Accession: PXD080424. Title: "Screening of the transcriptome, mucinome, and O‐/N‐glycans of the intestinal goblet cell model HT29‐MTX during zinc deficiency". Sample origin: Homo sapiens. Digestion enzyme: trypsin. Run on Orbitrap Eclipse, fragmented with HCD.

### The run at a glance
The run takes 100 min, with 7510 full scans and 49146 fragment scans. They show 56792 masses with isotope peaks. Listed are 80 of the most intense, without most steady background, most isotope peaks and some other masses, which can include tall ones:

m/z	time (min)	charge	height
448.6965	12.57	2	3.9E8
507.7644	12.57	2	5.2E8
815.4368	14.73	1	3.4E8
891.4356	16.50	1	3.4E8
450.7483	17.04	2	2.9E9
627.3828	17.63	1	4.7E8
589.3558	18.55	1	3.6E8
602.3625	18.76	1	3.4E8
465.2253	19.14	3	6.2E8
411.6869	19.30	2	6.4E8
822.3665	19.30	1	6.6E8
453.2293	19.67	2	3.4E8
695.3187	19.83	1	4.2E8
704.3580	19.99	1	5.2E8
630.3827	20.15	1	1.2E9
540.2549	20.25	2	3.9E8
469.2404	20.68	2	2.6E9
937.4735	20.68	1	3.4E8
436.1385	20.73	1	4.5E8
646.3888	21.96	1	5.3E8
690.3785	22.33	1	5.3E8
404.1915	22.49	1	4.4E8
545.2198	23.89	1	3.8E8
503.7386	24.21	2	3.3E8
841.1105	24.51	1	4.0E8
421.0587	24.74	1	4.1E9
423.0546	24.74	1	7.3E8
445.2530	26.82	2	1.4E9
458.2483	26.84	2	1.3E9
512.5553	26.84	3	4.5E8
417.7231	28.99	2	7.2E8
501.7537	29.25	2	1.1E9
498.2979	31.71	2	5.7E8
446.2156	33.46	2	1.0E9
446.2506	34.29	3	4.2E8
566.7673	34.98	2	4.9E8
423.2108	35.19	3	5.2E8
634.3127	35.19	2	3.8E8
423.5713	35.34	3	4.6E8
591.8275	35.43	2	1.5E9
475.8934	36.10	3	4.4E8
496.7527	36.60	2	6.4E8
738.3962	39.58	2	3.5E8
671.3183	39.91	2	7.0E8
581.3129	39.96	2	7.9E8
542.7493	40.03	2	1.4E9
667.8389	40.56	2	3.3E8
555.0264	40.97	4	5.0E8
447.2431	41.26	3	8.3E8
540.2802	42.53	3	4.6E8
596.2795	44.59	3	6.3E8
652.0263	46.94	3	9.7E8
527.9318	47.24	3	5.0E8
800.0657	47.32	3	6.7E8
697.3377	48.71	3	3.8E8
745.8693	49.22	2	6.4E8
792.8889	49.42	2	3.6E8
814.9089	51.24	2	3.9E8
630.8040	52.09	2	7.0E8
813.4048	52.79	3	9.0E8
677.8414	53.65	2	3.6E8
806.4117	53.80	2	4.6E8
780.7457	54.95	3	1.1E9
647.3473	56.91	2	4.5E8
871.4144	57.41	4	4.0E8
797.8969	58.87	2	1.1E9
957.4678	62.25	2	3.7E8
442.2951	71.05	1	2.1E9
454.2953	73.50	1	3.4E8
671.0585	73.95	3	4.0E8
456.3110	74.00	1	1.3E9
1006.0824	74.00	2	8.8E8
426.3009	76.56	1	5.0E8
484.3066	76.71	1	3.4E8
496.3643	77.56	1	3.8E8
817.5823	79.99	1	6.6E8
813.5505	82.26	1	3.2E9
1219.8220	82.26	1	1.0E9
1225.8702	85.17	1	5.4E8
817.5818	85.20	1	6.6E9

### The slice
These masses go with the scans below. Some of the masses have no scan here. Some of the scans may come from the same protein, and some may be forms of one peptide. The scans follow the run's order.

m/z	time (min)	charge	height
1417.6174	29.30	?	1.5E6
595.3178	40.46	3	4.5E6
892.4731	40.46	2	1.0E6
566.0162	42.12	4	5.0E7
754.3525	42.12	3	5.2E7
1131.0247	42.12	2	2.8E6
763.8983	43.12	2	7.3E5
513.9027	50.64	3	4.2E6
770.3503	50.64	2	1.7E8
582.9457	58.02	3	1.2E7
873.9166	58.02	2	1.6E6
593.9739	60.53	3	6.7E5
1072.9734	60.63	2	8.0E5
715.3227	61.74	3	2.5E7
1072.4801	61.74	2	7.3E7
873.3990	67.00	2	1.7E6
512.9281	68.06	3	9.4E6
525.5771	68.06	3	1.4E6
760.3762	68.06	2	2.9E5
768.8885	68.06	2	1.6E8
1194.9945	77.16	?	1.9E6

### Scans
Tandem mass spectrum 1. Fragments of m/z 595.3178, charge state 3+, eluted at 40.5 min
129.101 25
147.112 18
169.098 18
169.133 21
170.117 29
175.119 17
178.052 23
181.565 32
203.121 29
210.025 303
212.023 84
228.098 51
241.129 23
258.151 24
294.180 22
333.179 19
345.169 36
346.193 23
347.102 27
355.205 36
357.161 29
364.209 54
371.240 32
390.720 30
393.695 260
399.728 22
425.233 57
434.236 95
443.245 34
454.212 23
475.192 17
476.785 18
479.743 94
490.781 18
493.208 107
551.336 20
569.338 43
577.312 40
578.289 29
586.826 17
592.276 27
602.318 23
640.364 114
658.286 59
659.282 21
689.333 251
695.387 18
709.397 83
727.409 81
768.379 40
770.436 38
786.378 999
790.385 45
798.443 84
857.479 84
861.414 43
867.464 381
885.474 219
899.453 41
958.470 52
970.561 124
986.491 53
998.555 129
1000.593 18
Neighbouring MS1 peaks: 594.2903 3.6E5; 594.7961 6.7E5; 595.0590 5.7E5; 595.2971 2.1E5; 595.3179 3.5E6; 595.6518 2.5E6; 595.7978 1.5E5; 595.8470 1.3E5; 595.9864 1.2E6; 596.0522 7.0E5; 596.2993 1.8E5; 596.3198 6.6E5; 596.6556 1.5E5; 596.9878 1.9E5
Ion assignments: 147.11 [y1 +K], 333.18 [y3 +GE], 493.21 [y4 +C(+57.02)], 592.28 [y5 +V], 689.33 [y6 +P], 345.17 [y6^2], 786.38 [y7 +P], 393.70 [y7^2], 899.45 [y8 +L], 986.49 [y9 +S], 258.15 [b2 +TR], 371.24 [b3 +L], 569.34 [b5 +PT], 727.41 [b7 +AS], 364.21 [b7^2], 798.44 [b8 +A], 399.73 [b8^2], 885.47 [b9 +S], 443.25 [b9^2], 998.56 [b10 +L], 129.10 [y1-H2O], 475.19 [y4-H2O], 768.38 [y7-H2O], 241.13 [b2-NH3], 551.34 [b5-H2O], 709.40 [b7-H2O], 355.21 [b7-H2O^2], 390.72 [b8-H2O^2], 867.46 [b9-H2O], 434.24 [b9-H2O^2], 490.78 [b10-H2O^2], 857.48 [a9], 970.56 [a10], 294.18 [int(PPV)], 347.10 [int(C(+57.02)GE)], 357.16 [int(PVC(+57.02))], 454.21 [int(PPVC(+57.02))]
Sequence: TRLPTASASLPPVC(+57.02)GEK, very high, 99%
Protein: Mucin-5AC (MUC5AC, P98088)

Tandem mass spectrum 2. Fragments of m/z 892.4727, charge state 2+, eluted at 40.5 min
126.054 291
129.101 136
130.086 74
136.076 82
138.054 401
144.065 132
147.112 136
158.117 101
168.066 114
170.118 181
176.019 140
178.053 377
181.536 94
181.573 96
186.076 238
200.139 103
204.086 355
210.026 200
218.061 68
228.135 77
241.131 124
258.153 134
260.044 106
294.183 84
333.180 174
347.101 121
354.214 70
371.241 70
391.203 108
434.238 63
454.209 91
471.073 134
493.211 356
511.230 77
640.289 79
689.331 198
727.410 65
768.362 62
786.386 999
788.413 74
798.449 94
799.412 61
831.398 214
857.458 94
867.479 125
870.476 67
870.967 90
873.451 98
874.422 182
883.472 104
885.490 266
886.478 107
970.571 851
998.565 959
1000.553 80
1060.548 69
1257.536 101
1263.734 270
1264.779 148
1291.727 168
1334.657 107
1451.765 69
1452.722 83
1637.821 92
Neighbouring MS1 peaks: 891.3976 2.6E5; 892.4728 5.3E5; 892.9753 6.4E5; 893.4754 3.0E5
The same neutral mass as scan 1, at another charge and at about the same time. Recurring here: that scan's b8, b9, b10, y1, y3, y4, y6 and y7.
Ion assignments: 147.11 [y1 +K], 333.18 [y3 +GE], 493.21 [y4 +C(+57.02)], 689.33 [y6 +PV], 786.39 [y7 +P], 258.15 [b2 +TR], 371.24 [b3 +L], 727.41 [b7], 798.45 [b8 +A], 885.49 [b9 +S], 998.57 [b10 +L], 1291.73 [b13 +PPV], 1451.77 [b14 +C(+57.02)], 1637.82 [b16 +GE], 129.10 [y1-H2O], 130.09 [y1-NH3], 768.36 [y7-H2O], 241.13 [b2-NH3], 354.21 [b3-NH3], 867.48 [b9-H2O], 434.24 [b9-H2O^2], 970.57 [a10], 883.47 [precursor-H2O^2], 294.18 [int(PPV)], 347.10 [int(C(+57.02)GE)]
Sequence: TRLPTASASLPPVC(+57.02)GEK, very high, 99%
Protein: Mucin-5AC (MUC5AC, P98088)

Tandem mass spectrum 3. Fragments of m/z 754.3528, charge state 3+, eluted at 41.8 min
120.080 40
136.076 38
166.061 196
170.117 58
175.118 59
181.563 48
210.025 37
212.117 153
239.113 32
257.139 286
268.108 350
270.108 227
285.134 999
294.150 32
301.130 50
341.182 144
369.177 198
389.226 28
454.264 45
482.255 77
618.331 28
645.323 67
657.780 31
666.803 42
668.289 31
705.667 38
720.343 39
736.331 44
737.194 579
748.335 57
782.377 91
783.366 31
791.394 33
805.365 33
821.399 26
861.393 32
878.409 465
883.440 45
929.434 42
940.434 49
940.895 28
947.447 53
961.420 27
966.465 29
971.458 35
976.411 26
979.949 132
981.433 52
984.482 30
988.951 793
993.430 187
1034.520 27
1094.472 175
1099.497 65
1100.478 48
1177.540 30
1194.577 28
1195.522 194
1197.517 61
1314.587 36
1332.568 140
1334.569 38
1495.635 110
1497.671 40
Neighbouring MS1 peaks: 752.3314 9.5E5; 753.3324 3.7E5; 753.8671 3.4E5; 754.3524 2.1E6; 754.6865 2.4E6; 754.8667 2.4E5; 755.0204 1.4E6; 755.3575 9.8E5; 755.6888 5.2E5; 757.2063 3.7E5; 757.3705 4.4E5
Ion assignments: 175.12 [y1 +R], 720.34 [y7], 821.40 [y8 +T], 878.41 [y9 +G], 993.43 [y10 +D], 1094.47 [y11 +T], 1195.52 [y12 +T], 1332.57 [y13 +H], 666.80 [y13^2], 1495.64 [y14 +Y], 748.34 [y14^2], 940.43 [y18^2], 988.95 [y19^2 +P], 285.13 [b2 +FH], 929.43 [b8], 645.32 [y6-H2O], 861.39 [y9-NH3], 976.41 [y10-NH3], 1177.54 [y12-H2O], 1314.59 [y13-H2O], 657.78 [y13-H2O^2], 979.95 [y19-H2O^2], 257.14 [a2], 239.11 [int(HT)], 270.11 [int(PGD)], 301.13 [int(YH)], 369.18 [int(PGDV)], 482.26 [int(PGDVI)], 120.08 [imm(F)], 136.08 [imm(Y)]
Sequence: FHPGDVIYHTTDGTGGC(+57.02)ISAR, very high, 99%
Protein: Mucin-5AC (MUC5AC, P98088)

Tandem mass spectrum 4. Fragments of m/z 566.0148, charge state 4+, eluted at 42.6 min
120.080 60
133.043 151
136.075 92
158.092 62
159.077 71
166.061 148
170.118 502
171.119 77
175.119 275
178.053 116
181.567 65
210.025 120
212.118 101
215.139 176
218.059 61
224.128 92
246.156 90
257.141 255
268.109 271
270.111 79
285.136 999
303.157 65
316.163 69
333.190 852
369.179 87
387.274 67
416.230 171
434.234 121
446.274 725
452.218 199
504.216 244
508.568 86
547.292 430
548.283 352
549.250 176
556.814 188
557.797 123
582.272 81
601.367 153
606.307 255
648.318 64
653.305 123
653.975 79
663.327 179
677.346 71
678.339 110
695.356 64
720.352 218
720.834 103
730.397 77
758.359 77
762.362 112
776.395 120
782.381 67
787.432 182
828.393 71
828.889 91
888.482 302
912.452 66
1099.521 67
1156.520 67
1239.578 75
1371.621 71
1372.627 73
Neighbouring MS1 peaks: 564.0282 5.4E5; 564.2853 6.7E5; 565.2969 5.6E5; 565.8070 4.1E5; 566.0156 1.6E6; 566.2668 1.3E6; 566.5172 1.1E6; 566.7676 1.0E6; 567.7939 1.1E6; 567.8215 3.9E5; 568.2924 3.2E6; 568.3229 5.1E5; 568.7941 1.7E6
The same neutral mass as scan 3, in a different charge state. Shared peaks include scan 3's b2, y1 and y7.
Ion assignments: 175.12 [y1 +R], 246.16 [y2 +A], 333.19 [y3 +S], 446.27 [y4 +I], 606.31 [y5 +C(+57.02)], 663.33 [y6 +G], 720.35 [y7 +G], 285.14 [b2 +FH], 653.31 [b6], 720.83 [b13^2], 158.09 [y1-NH3], 316.16 [y3-NH3], 257.14 [a2], 159.08 [int(GT)], 218.06 [int(GC(+57.02))], 270.11 [int(PGD)], 369.18 [int(PGDV)], 120.08 [imm(F)], 133.04 [imm(C(cam))], 136.08 [imm(Y)]
Sequence: FHPGDVIYHTTDGTGGC(+57.02)ISAR, very high, 99%
Protein: Mucin-5AC (MUC5AC, P98088)

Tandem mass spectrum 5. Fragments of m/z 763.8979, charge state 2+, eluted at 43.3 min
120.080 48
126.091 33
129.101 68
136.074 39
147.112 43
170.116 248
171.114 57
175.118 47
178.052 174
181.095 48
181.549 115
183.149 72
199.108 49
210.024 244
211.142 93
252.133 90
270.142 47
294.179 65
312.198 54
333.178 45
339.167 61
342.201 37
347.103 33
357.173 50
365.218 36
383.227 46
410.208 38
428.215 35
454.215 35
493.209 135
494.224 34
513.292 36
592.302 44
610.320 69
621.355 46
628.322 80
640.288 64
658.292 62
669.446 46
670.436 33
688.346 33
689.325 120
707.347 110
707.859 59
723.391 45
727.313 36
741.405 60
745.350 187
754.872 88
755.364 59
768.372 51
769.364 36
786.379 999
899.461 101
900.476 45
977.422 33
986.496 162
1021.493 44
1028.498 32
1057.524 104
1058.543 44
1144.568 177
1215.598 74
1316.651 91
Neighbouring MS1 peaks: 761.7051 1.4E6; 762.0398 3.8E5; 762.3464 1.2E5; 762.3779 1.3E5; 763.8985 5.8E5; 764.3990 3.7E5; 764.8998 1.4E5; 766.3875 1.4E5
Compared with scan 2, this peptide measures about 257.15 Da lighter. The peaks in common include that scan's y1, y3, y4, y6 and y7. Moved by the same mass: that scan's b10 to 741.41 (b8 here).
Ion assignments: 147.11 [y1 +K], 333.18 [y3 +GE], 493.21 [y4 +C(+57.02)], 689.33 [y6 +PV], 786.38 [y7 +P], 899.46 [y8 +L], 986.50 [y9 +S], 1057.52 [y10 +A], 1144.57 [y11 +S], 1215.60 [y12 +A], 1316.65 [y13 +T], 707.35 [y14^2 +P], 211.14 [b2 +LP], 383.23 [b4 +TA], 628.32 [b7 +SAS], 741.41 [b8 +L], 129.10 [y1-H2O], 768.37 [y7-H2O], 769.36 [y7-NH3], 294.18 [b3-H2O], 365.22 [b4-H2O], 610.32 [b7-H2O], 723.39 [b8-H2O], 183.15 [a2], 171.11 [int(PT-CO)], 181.10 [int(PT-H2O)], 199.11 [int(PT)], 252.13 [int(PTA-H2O)], 270.14 [int(PTA)], 347.10 [int(C(+57.02)GE)], 357.17 [int(PTAS)]
Sequence: LPTASASLPPVC(+57.02)GEK, very high, 99%
Protein: Mucin-5AC (MUC5AC, P98088)

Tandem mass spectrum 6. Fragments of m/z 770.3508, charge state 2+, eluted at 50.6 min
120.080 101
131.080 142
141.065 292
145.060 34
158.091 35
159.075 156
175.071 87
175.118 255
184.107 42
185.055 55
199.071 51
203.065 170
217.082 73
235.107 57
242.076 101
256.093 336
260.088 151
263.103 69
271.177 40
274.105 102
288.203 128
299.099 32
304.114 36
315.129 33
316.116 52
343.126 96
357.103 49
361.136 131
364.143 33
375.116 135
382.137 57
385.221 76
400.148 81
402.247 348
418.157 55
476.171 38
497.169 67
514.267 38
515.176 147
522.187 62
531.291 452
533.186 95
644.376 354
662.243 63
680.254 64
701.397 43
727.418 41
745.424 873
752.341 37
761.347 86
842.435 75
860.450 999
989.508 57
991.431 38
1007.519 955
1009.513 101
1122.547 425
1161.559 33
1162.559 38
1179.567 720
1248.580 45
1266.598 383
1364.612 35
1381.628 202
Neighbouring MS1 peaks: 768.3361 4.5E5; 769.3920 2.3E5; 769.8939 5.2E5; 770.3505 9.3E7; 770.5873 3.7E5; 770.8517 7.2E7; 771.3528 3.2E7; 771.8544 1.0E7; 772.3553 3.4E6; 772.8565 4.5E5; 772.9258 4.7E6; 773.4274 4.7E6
Ion assignments: 175.12 [y1 +R], 288.20 [y2 +L], 402.25 [y3 +N], 531.29 [y4 +E], 644.38 [y5 +L], 745.42 [y6 +T], 860.45 [y7 +D], 1007.52 [y8 +F], 1122.55 [y9 +D], 1179.57 [y10 +G], 1266.60 [y11 +S], 1381.63 [y12 +D], 159.08 [b2 +GT], 274.11 [b3 +D], 361.14 [b4 +S], 418.16 [b5 +G], 533.19 [b6 +D], 680.25 [b7 +F], 158.09 [y1-NH3], 271.18 [y2-NH3], 385.22 [y3-NH3], 514.27 [y4-NH3], 727.42 [y6-H2O], 842.44 [y7-H2O], 989.51 [y8-H2O], 1161.56 [y10-H2O], 1248.58 [y11-H2O], 1364.61 [y12-NH3], 141.07 [b2-H2O], 256.09 [b3-H2O], 343.13 [b4-H2O], 400.15 [b5-H2O], 515.18 [b6-H2O], 662.24 [b7-H2O], 131.08 [a2], 761.35 [precursor-H2O^2], 145.06 [int(SG)], 175.07 [int(DS-CO)], 185.06 [int(DS-H2O)], 199.07 [int(TD-H2O)], 203.07 [int(DS)], 217.08 [int(TD)], 235.11 [int(DF-CO)], 242.08 [int(DSG-H2O)], 260.09 [int(DSG)], 263.10 [int(DF)], 304.11 [int(TDS)], 375.12 [int(DSGD)], 120.08 [imm(F)], 1162.56 [y10-H2O iso1]
Sequence: GTDSGDFDTLENLR, very high, 99%
Protein: Mucin-5AC (MUC5AC, P98088)

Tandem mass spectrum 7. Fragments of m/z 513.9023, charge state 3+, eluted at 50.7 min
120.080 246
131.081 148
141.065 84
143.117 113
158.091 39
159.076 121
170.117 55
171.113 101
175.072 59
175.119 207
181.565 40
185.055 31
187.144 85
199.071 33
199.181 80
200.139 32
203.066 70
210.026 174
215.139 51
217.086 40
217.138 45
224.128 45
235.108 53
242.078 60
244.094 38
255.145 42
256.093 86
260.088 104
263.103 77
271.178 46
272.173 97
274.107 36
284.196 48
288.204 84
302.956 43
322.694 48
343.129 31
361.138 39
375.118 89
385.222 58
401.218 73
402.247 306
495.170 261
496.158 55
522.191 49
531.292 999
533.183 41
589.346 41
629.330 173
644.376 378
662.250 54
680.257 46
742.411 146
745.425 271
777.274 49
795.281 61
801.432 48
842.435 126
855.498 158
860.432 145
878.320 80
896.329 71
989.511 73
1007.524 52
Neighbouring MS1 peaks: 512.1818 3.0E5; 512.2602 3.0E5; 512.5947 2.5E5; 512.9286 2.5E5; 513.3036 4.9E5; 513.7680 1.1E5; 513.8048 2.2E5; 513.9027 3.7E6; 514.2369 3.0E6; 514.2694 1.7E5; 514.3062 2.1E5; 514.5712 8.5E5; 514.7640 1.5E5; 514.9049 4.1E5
Same neutral mass as scan 6, in a different charge state and at about the same time. Shared peaks include that scan's y1, y2, y3, y4, y5, y6, y7 and y8.
Ion assignments: 175.12 [y1 +R], 288.20 [y2 +L], 402.25 [y3 +N], 531.29 [y4 +E], 644.38 [y5 +L], 322.69 [y5^2], 745.43 [y6 +T], 860.43 [y7 +D], 1007.52 [y8 +F], 159.08 [b2 +GT], 274.11 [b3 +D], 361.14 [b4 +S], 533.18 [b6 +GD], 680.26 [b7 +F], 795.28 [b8 +D], 896.33 [b9 +T], 158.09 [y1-NH3], 271.18 [y2-NH3], 385.22 [y3-NH3], 842.44 [y7-H2O], 989.51 [y8-H2O], 141.07 [b2-H2O], 256.09 [b3-H2O], 343.13 [b4-H2O], 662.25 [b7-H2O], 777.27 [b8-H2O], 878.32 [b9-H2O], 131.08 [a2], 175.07 [int(DS-CO)], 185.06 [int(DS-H2O)], 187.14 [int(TL-CO)], 203.07 [int(DS)], 215.14 [int(TL)], 235.11 [int(DF-CO)], 242.08 [int(DSG-H2O)], 244.09 [int(EN)], 260.09 [int(DSG)], 263.10 [int(DF)], 375.12 [int(DSGD)], 120.08 [imm(F)]
Sequence: GTDSGDFDTLENLR, very high, 99%
Protein: Mucin-5AC (MUC5AC, P98088)
Likely co-fragmented peptide: AVLLDLEPR (2+, m/z 513.30): 171.11 [b2], 272.17 [y2], 284.20 [b3], 401.22 [y3], 629.33 [y5], 742.41 [y6], 855.50 [y7]

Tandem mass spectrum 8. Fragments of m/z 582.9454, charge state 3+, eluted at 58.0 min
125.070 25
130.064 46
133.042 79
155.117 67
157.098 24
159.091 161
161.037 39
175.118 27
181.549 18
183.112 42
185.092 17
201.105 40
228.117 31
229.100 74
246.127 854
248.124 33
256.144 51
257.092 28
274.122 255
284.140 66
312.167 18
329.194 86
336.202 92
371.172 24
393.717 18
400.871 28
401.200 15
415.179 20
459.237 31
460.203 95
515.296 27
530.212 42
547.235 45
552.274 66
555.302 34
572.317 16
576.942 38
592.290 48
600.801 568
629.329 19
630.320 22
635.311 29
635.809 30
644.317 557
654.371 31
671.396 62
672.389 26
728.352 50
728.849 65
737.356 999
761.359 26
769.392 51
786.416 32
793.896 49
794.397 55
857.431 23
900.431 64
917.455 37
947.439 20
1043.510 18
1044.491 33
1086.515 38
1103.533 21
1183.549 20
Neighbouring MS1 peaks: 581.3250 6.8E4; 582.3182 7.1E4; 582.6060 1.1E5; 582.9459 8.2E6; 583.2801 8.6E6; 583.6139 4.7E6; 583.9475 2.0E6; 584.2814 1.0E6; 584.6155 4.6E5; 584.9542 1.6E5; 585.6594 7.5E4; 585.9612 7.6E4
Ion assignments: 175.12 [y1 +R], 329.19 [y3 +PG], 572.32 [y5 +SR], 671.40 [y6 +V], 336.20 [y6^2], 786.42 [y7 +D], 393.72 [y7^2], 917.46 [y8 +M], 459.24 [y8^2], 1103.53 [y9 +W], 552.27 [y9^2], 600.80 [y10^2 +P], 644.32 [y11^2 +S], 737.36 [y12^2 +W], 793.90 [y13^2 +L], 274.12 [b2 +C(+57.02)L], 460.20 [b3 +W], 547.24 [b4 +S], 312.17 [y3-NH3], 555.30 [y5-NH3], 654.37 [y6-NH3], 769.39 [y7-NH3], 900.43 [y8-NH3], 1086.52 [y9-NH3], 1183.55 [y10-NH3], 592.29 [y10-NH3^2], 635.31 [y11-H2O^2], 635.81 [y11-NH3^2], 728.35 [y12-H2O^2], 728.85 [y12-NH3^2], 133.04 [a1], 246.13 [a2], 576.94 [precursor-H2O^3], 157.10 [int(SP-CO)], 185.09 [int(SP)], 256.14 [int(PW-CO)], 284.14 [int(PW)], 371.17 [int(WSP)], 415.18 [int(PWM)], 159.09 [imm(W)], 794.40 [y13^2 iso1]
Sequence: C(+57.02)LWSPWMDVSRPGR, very high, 99%
Protein: Mucin-5AC (MUC5AC, P98088)

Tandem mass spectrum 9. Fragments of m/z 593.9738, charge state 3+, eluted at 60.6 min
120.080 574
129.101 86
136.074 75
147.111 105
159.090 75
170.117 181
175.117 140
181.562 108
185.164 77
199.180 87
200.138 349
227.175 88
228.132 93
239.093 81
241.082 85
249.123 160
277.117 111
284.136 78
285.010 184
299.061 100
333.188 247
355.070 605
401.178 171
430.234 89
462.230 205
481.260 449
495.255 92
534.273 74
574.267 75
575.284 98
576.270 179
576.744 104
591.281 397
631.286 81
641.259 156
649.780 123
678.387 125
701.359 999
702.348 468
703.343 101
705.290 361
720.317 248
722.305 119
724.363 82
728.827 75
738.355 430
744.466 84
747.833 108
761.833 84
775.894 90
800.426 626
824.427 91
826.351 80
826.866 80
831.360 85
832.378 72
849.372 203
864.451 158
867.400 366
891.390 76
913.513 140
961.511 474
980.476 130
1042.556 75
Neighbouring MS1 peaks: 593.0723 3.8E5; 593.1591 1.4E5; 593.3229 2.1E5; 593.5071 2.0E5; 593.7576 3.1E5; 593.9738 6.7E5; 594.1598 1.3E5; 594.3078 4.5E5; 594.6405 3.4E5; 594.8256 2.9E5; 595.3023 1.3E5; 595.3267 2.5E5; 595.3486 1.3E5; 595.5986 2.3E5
Ion assignments: 147.11 [y1 +K], 333.19 [y2 +W], 534.27 [y4 +NS], 591.28 [y5 +G], 738.36 [y6 +F], 867.40 [y7 +E], 980.48 [y8 +L], 430.23 [b4], 701.36 [b7 +VGD], 800.43 [b8 +V], 913.51 [b9 +L], 1042.56 [b10 +E], 724.36 [b14^2], 129.10 [y1-H2O], 574.27 [y5-NH3], 849.37 [y7-H2O], 120.08 [imm(F)], 159.09 [imm(W)]
Sequence: SRSVVGDVLEFGNSWK, very high, 99%
Protein: Mucin-5AC (MUC5AC, P98088)

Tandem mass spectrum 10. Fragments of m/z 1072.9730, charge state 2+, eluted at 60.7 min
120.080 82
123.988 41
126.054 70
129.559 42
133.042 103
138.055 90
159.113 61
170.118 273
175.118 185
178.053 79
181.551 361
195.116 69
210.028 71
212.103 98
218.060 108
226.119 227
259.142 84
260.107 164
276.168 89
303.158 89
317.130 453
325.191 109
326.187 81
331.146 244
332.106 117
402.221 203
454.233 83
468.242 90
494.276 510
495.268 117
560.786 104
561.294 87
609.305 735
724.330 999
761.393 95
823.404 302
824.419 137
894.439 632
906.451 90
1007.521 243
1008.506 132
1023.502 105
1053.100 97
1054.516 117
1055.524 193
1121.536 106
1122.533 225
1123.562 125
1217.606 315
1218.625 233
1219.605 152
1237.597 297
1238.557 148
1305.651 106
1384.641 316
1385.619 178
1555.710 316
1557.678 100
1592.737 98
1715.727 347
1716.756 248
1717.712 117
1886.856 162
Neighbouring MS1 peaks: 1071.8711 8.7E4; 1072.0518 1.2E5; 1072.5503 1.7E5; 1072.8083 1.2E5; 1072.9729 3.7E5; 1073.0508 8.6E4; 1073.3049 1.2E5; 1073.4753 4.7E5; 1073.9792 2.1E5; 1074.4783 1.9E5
Ion assignments: 175.12 [y1 +R], 276.17 [y2 +T], 494.28 [y4 +FA], 609.31 [y5 +D], 724.33 [y6 +N(+0.98)], 823.40 [y7 +V], 894.44 [y8 +A], 1007.52 [y9 +I], 1122.53 [y10 +D], 1237.60 [y11 +D], 1384.64 [y12 +F], 1555.71 [y14 +GN], 1715.73 [y15 +C(+57.02)], 260.11 [b2 +VC(+57.02)], 317.13 [b3 +G], 259.14 [y2-NH3], 495.27 [y9-H2O^2], 218.06 [int(C(+57.02)G)], 331.15 [int(C(+57.02)GL)], 332.11 [int(C(+57.02)GN)], 120.08 [imm(F)]
Sequence: VC(+57.02)GLC(+57.02)GNFDDIAVN(+0.98)DFATR, very high, 99%
Protein: Mucin-5AC (MUC5AC, P98088)

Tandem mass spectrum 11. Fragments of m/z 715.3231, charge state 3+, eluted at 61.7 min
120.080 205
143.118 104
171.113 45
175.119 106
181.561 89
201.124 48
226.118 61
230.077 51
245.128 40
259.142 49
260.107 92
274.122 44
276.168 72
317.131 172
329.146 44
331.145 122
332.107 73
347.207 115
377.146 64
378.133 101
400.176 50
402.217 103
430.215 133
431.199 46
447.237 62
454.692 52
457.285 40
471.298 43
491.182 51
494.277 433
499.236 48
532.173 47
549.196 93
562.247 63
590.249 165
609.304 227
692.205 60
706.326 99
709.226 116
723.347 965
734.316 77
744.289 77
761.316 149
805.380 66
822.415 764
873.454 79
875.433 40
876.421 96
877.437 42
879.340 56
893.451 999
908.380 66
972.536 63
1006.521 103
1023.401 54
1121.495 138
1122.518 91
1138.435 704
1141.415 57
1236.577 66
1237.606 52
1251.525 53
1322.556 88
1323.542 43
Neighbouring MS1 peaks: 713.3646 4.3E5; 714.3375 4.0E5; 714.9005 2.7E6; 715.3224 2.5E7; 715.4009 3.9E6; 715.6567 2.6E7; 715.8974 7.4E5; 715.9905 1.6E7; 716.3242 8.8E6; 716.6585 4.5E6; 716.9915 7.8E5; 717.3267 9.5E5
Compared with scan 10, the neutral mass is about 0.98 Da lighter. Recurring here: scan 10's b2, b3, y1, y2, y4 and y5. Shifted by that mass: that scan's y6 to 723.35, y7 to 822.42, y8 to 893.45, y9 to 1006.52.
Ion assignments: 175.12 [y1 +R], 276.17 [y2 +T], 347.21 [y3 +A], 494.28 [y4 +F], 609.30 [y5 +D], 723.35 [y6 +N], 822.42 [y7 +V], 893.45 [y8 +A], 447.24 [y8^2], 1006.52 [y9 +I], 1236.58 [y11 +DD], 260.11 [b2 +VC(+57.02)], 317.13 [b3 +G], 430.22 [b4 +L], 590.25 [b5 +C(+57.02)], 761.32 [b7 +GN], 908.38 [b8 +F], 1023.40 [b9 +D], 1138.44 [b10 +D], 1251.53 [b11 +I], 1322.56 [b12 +A], 259.14 [y2-NH3], 706.33 [y6-NH3], 805.38 [y7-NH3], 875.43 [y8-H2O], 876.42 [y8-NH3], 744.29 [b7-NH3], 402.22 [a4], 562.25 [a5], 143.12 [int(GL-CO)], 171.11 [int(GL)], 230.08 [int(ND)], 274.12 [int(LC(+57.02))], 329.15 [int(VND)], 331.15 [int(C(+57.02)GL)], 332.11 [int(C(+57.02)GN)], 377.15 [int(NFD)], 378.13 [int(FDD)], 120.08 [imm(F)]
Sequence: VC(+57.02)GLC(+57.02)GNFDDIAVNDFATR, very high, 99%
Protein: Mucin-5AC (MUC5AC, P98088)

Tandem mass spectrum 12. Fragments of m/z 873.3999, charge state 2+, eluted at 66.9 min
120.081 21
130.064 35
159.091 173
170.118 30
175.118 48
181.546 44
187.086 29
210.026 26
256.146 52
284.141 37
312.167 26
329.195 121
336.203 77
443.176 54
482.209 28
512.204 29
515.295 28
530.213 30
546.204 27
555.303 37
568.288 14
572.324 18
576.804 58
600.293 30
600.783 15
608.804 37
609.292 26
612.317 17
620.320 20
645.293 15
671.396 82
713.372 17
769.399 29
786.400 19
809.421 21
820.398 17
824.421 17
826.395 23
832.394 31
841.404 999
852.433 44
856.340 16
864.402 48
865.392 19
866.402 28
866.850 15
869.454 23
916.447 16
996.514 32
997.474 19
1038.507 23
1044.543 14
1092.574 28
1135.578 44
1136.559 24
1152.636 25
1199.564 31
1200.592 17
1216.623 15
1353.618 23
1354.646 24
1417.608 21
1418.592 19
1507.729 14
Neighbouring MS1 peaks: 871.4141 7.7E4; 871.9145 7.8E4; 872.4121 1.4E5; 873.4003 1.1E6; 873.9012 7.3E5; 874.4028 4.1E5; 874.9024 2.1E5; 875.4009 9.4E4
Ion assignments: 175.12 [y1 +R], 329.20 [y3 +PG], 572.32 [y5 +SR], 671.40 [y6 +V], 608.80 [y10^2], 443.18 [b3 +C(+39.99)LW], 530.21 [b4 +S], 1417.61 [b11], 312.17 [y3-NH3], 555.30 [y5-NH3], 769.40 [y7-NH3], 916.45 [y8-NH3], 1199.56 [y10-NH3], 576.80 [y10-CH4SO^2], 600.29 [y10-NH3^2], 512.20 [b4-H2O], 841.40 [precursor-CH4SO^2], 864.40 [precursor-H2O^2], 546.20 [int(PWM(+15.99)D)], 159.09 [imm(W)]
Sequence: C(+39.99)LWSPWM(+15.99)DVSRPGR, very low, 35%
Protein: Mucin-5AC (MUC5AC, P98088), if the peptide is right

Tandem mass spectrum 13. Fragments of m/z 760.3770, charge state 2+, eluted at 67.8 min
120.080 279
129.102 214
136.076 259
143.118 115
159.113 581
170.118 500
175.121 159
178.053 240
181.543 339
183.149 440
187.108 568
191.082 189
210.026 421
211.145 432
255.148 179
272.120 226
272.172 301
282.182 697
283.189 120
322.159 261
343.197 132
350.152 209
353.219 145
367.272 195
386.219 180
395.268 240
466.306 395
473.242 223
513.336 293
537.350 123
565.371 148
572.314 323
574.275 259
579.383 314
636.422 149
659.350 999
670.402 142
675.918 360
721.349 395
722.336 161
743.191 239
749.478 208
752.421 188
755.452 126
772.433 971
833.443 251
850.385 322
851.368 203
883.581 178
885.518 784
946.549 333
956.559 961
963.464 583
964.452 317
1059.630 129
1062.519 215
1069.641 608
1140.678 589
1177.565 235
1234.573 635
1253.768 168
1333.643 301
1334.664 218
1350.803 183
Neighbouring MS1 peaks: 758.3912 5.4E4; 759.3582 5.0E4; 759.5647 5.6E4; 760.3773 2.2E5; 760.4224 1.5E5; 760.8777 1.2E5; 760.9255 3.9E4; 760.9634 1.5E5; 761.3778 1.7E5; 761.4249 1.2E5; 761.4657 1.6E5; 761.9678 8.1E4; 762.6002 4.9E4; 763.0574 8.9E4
Ion assignments: 850.39 [y7], 963.46 [y8 +L], 1062.52 [y9 +V], 1177.57 [y10 +D], 1234.57 [y11 +G], 1333.64 [y12 +V], 187.11 [b2 +SV], 343.20 [b4 +VG], 129.10 [y1-H2O], 159.11 [a2], 120.08 [imm(F)]
Sequence: SVVGDVLEFGN(-17.03)SWK, very low, 35%
Protein: Mucin-5AC (MUC5AC, P98088), if the peptide is right

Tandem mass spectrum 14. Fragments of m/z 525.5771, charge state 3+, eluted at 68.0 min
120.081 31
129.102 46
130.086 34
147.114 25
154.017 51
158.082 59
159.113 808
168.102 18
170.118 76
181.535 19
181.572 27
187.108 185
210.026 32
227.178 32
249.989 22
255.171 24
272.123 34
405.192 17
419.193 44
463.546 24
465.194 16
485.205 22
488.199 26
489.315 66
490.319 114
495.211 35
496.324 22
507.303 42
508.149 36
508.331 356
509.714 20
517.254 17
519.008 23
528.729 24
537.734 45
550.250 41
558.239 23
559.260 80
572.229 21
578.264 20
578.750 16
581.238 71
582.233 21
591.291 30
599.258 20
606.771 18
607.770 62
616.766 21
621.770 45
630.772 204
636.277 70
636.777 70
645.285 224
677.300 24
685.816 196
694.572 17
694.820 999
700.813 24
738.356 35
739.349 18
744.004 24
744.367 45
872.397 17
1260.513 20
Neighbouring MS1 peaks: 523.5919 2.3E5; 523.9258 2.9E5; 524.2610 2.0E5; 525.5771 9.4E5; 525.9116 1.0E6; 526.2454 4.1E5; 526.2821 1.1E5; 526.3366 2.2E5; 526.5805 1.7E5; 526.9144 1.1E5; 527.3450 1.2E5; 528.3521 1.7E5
Compared with scan 9, this peptide measures about 205.19 Da lighter. The peaks in common include that scan's y1, y5 and y6.
Ion assignments: 147.11 [y1 +K], 591.29 [y5], 738.36 [y6 +F], 509.71 [y8^2 +LE(+37.95)], 559.26 [y9^2 +V], 616.77 [y10^2 +D], 645.29 [y11^2 +G], 694.82 [y12^2 +V], 463.55 [y12^3], 187.11 [b2 +SV], 129.10 [y1-H2O], 130.09 [y1-NH3], 550.25 [y9-H2O^2], 607.77 [y10-H2O^2], 636.28 [y11-H2O^2], 685.82 [y12-H2O^2], 159.11 [a2], 272.12 [int(VGD)], 120.08 [imm(F)], 636.78 [y11-H2O^2 iso1]
Sequence: SVVGDVLEFGNSWK, carrying a calcium ion in place of two protons (+37.947 Da) at an undetermined site, high, 90%
Protein: Mucin-5AC (MUC5AC, P98088)

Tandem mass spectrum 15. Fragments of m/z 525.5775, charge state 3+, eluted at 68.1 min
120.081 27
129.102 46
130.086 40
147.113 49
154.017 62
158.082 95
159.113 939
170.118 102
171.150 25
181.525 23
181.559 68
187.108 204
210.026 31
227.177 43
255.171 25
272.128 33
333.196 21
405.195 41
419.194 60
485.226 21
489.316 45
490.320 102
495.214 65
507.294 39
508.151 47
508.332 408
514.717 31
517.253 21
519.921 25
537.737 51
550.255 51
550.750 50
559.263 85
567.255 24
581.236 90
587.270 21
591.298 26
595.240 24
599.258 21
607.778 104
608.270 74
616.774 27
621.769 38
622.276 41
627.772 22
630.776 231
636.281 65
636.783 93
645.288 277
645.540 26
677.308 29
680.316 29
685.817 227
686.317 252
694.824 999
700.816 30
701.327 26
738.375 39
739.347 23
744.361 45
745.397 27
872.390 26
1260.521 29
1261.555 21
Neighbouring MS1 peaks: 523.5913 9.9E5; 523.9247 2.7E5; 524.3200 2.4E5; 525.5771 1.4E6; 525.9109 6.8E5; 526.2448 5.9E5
The same precursor as scan 14 and at about the same time. The peaks in common include that scan's b2, y1, y5, y9^2, y10^2, y11^2 and y12^2.
Ion assignments: 147.11 [y1 +K], 333.20 [y2 +W], 591.30 [y5 +GNS], 738.38 [y6 +F], 559.26 [y9^2 +VLE(+37.95)], 616.77 [y10^2 +D], 645.29 [y11^2 +G], 694.82 [y12^2 +V], 744.36 [y13^2 +V], 187.11 [b2 +SV], 129.10 [y1-H2O], 130.09 [y1-NH3], 517.25 [y4-NH3], 550.26 [y9-H2O^2], 550.75 [y9-NH3^2], 607.78 [y10-H2O^2], 608.27 [y10-NH3^2], 636.28 [y11-H2O^2], 636.78 [y11-NH3^2], 685.82 [y12-H2O^2], 686.32 [y12-NH3^2], 159.11 [a2], 272.13 [int(VGD)], 120.08 [imm(F)]
Sequence: SVVGDVLEFGNSWK and a calcium ion in place of two protons (+37.947 Da), position not fixed by the fragments, high, 90%
Protein: Mucin-5AC (MUC5AC, P98088)

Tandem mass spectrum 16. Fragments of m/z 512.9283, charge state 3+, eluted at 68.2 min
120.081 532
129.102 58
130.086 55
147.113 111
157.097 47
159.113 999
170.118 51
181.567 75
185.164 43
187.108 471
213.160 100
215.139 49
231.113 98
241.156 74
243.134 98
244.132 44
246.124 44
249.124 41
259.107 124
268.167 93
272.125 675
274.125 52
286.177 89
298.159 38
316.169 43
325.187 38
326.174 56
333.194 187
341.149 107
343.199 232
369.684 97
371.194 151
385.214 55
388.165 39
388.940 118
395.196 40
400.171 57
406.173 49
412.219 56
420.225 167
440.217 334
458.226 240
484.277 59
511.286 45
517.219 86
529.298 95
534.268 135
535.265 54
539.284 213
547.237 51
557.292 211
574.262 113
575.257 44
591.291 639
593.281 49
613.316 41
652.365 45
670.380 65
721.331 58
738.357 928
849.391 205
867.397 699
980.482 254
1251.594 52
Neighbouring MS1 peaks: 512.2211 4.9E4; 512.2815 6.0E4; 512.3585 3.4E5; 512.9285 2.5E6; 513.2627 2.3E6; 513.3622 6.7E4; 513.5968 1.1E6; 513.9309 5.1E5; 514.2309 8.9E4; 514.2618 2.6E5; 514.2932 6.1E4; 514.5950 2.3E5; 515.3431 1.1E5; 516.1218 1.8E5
Relative to scan 14, this peptide measures about 37.95 Da lighter. The peaks in common include scan 14's b2, y1, y5 and y6.
Ion assignments: 147.11 [y1 +K], 333.19 [y2 +W], 420.23 [y3 +S], 534.27 [y4 +N], 591.29 [y5 +G], 738.36 [y6 +F], 369.68 [y6^2], 867.40 [y7 +E], 980.48 [y8 +L], 1251.59 [y11 +GDV], 187.11 [b2 +SV], 286.18 [b3 +V], 343.20 [b4 +G], 458.23 [b5 +D], 557.29 [b6 +V], 670.38 [b7 +L], 129.10 [y1-H2O], 130.09 [y1-NH3], 316.17 [y2-NH3], 574.26 [y5-NH3], 721.33 [y6-NH3], 849.39 [y7-H2O], 268.17 [b3-H2O], 325.19 [b4-H2O], 440.22 [b5-H2O], 539.28 [b6-H2O], 652.37 [b7-H2O], 159.11 [a2], 529.30 [a6], 157.10 [int(VG)], 185.16 [int(VL-CO)], 213.16 [int(VL)], 215.14 [int(LE-CO)], 243.13 [int(LE)], 272.13 [int(VGD)], 371.19 [int(VVGD)], 388.17 [int(NSW)], 406.17 [int(FGNS)], 120.08 [imm(F)]
Sequence: SVVGDVLEFGNSWK, very high, 99%
Protein: Mucin-5AC (MUC5AC, P98088)

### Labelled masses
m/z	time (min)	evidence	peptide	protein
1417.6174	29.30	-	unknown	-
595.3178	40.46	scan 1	TRLPTASASLPPVC(+57.02)GEK	MUC5AC
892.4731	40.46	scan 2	TRLPTASASLPPVC(+57.02)GEK	MUC5AC
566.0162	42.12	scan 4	FHPGDVIYHTTDGTGGC(+57.02)ISAR	MUC5AC
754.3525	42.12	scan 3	FHPGDVIYHTTDGTGGC(+57.02)ISAR	MUC5AC
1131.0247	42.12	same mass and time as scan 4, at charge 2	FHPGDVIYHTTDGTGGC(+57.02)ISAR	MUC5AC
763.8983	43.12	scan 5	LPTASASLPPVC(+57.02)GEK	MUC5AC
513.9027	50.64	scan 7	GTDSGDFDTLENLR	MUC5AC
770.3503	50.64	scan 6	GTDSGDFDTLENLR	MUC5AC
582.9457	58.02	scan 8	C(+57.02)LWSPWMDVSRPGR	MUC5AC
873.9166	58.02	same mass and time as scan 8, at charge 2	C(+57.02)LWSPWMDVSRPGR	MUC5AC
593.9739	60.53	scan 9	SRSVVGDVLEFGNSWK	MUC5AC
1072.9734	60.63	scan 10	VC(+57.02)GLC(+57.02)GNFDDIAVN(+0.98)DFATR	MUC5AC
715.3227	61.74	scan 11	VC(+57.02)GLC(+57.02)GNFDDIAVNDFATR	MUC5AC
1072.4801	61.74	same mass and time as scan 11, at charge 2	VC(+57.02)GLC(+57.02)GNFDDIAVNDFATR	MUC5AC
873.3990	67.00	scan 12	C(+39.99)LWSPWM(+15.99)DVSRPGR (only a guess)	MUC5AC, if the peptide is right
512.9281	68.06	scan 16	SVVGDVLEFGNSWK	MUC5AC
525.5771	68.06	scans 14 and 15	SVVGDVLEFGNSWK with a calcium ion in place of two protons (+37.947 Da); the site is not settled	MUC5AC
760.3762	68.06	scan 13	SVVGDVLEFGN(-17.03)SWK (only a guess)	MUC5AC, if the peptide is right
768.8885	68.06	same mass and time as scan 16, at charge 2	SVVGDVLEFGNSWK	MUC5AC
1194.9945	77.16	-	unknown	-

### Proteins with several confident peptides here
- Scans 1, 2, 3, 4, 5, 6, 7, 8, 9, 10, 11, 14, 15 and 16: 8 peptides of Mucin-5AC (MUC5AC, P98088). These scans cover residues 1032-1066, 1284-1304 and 1370-1414 of its 5654 residues. Scans 12 and 13 may belong here too.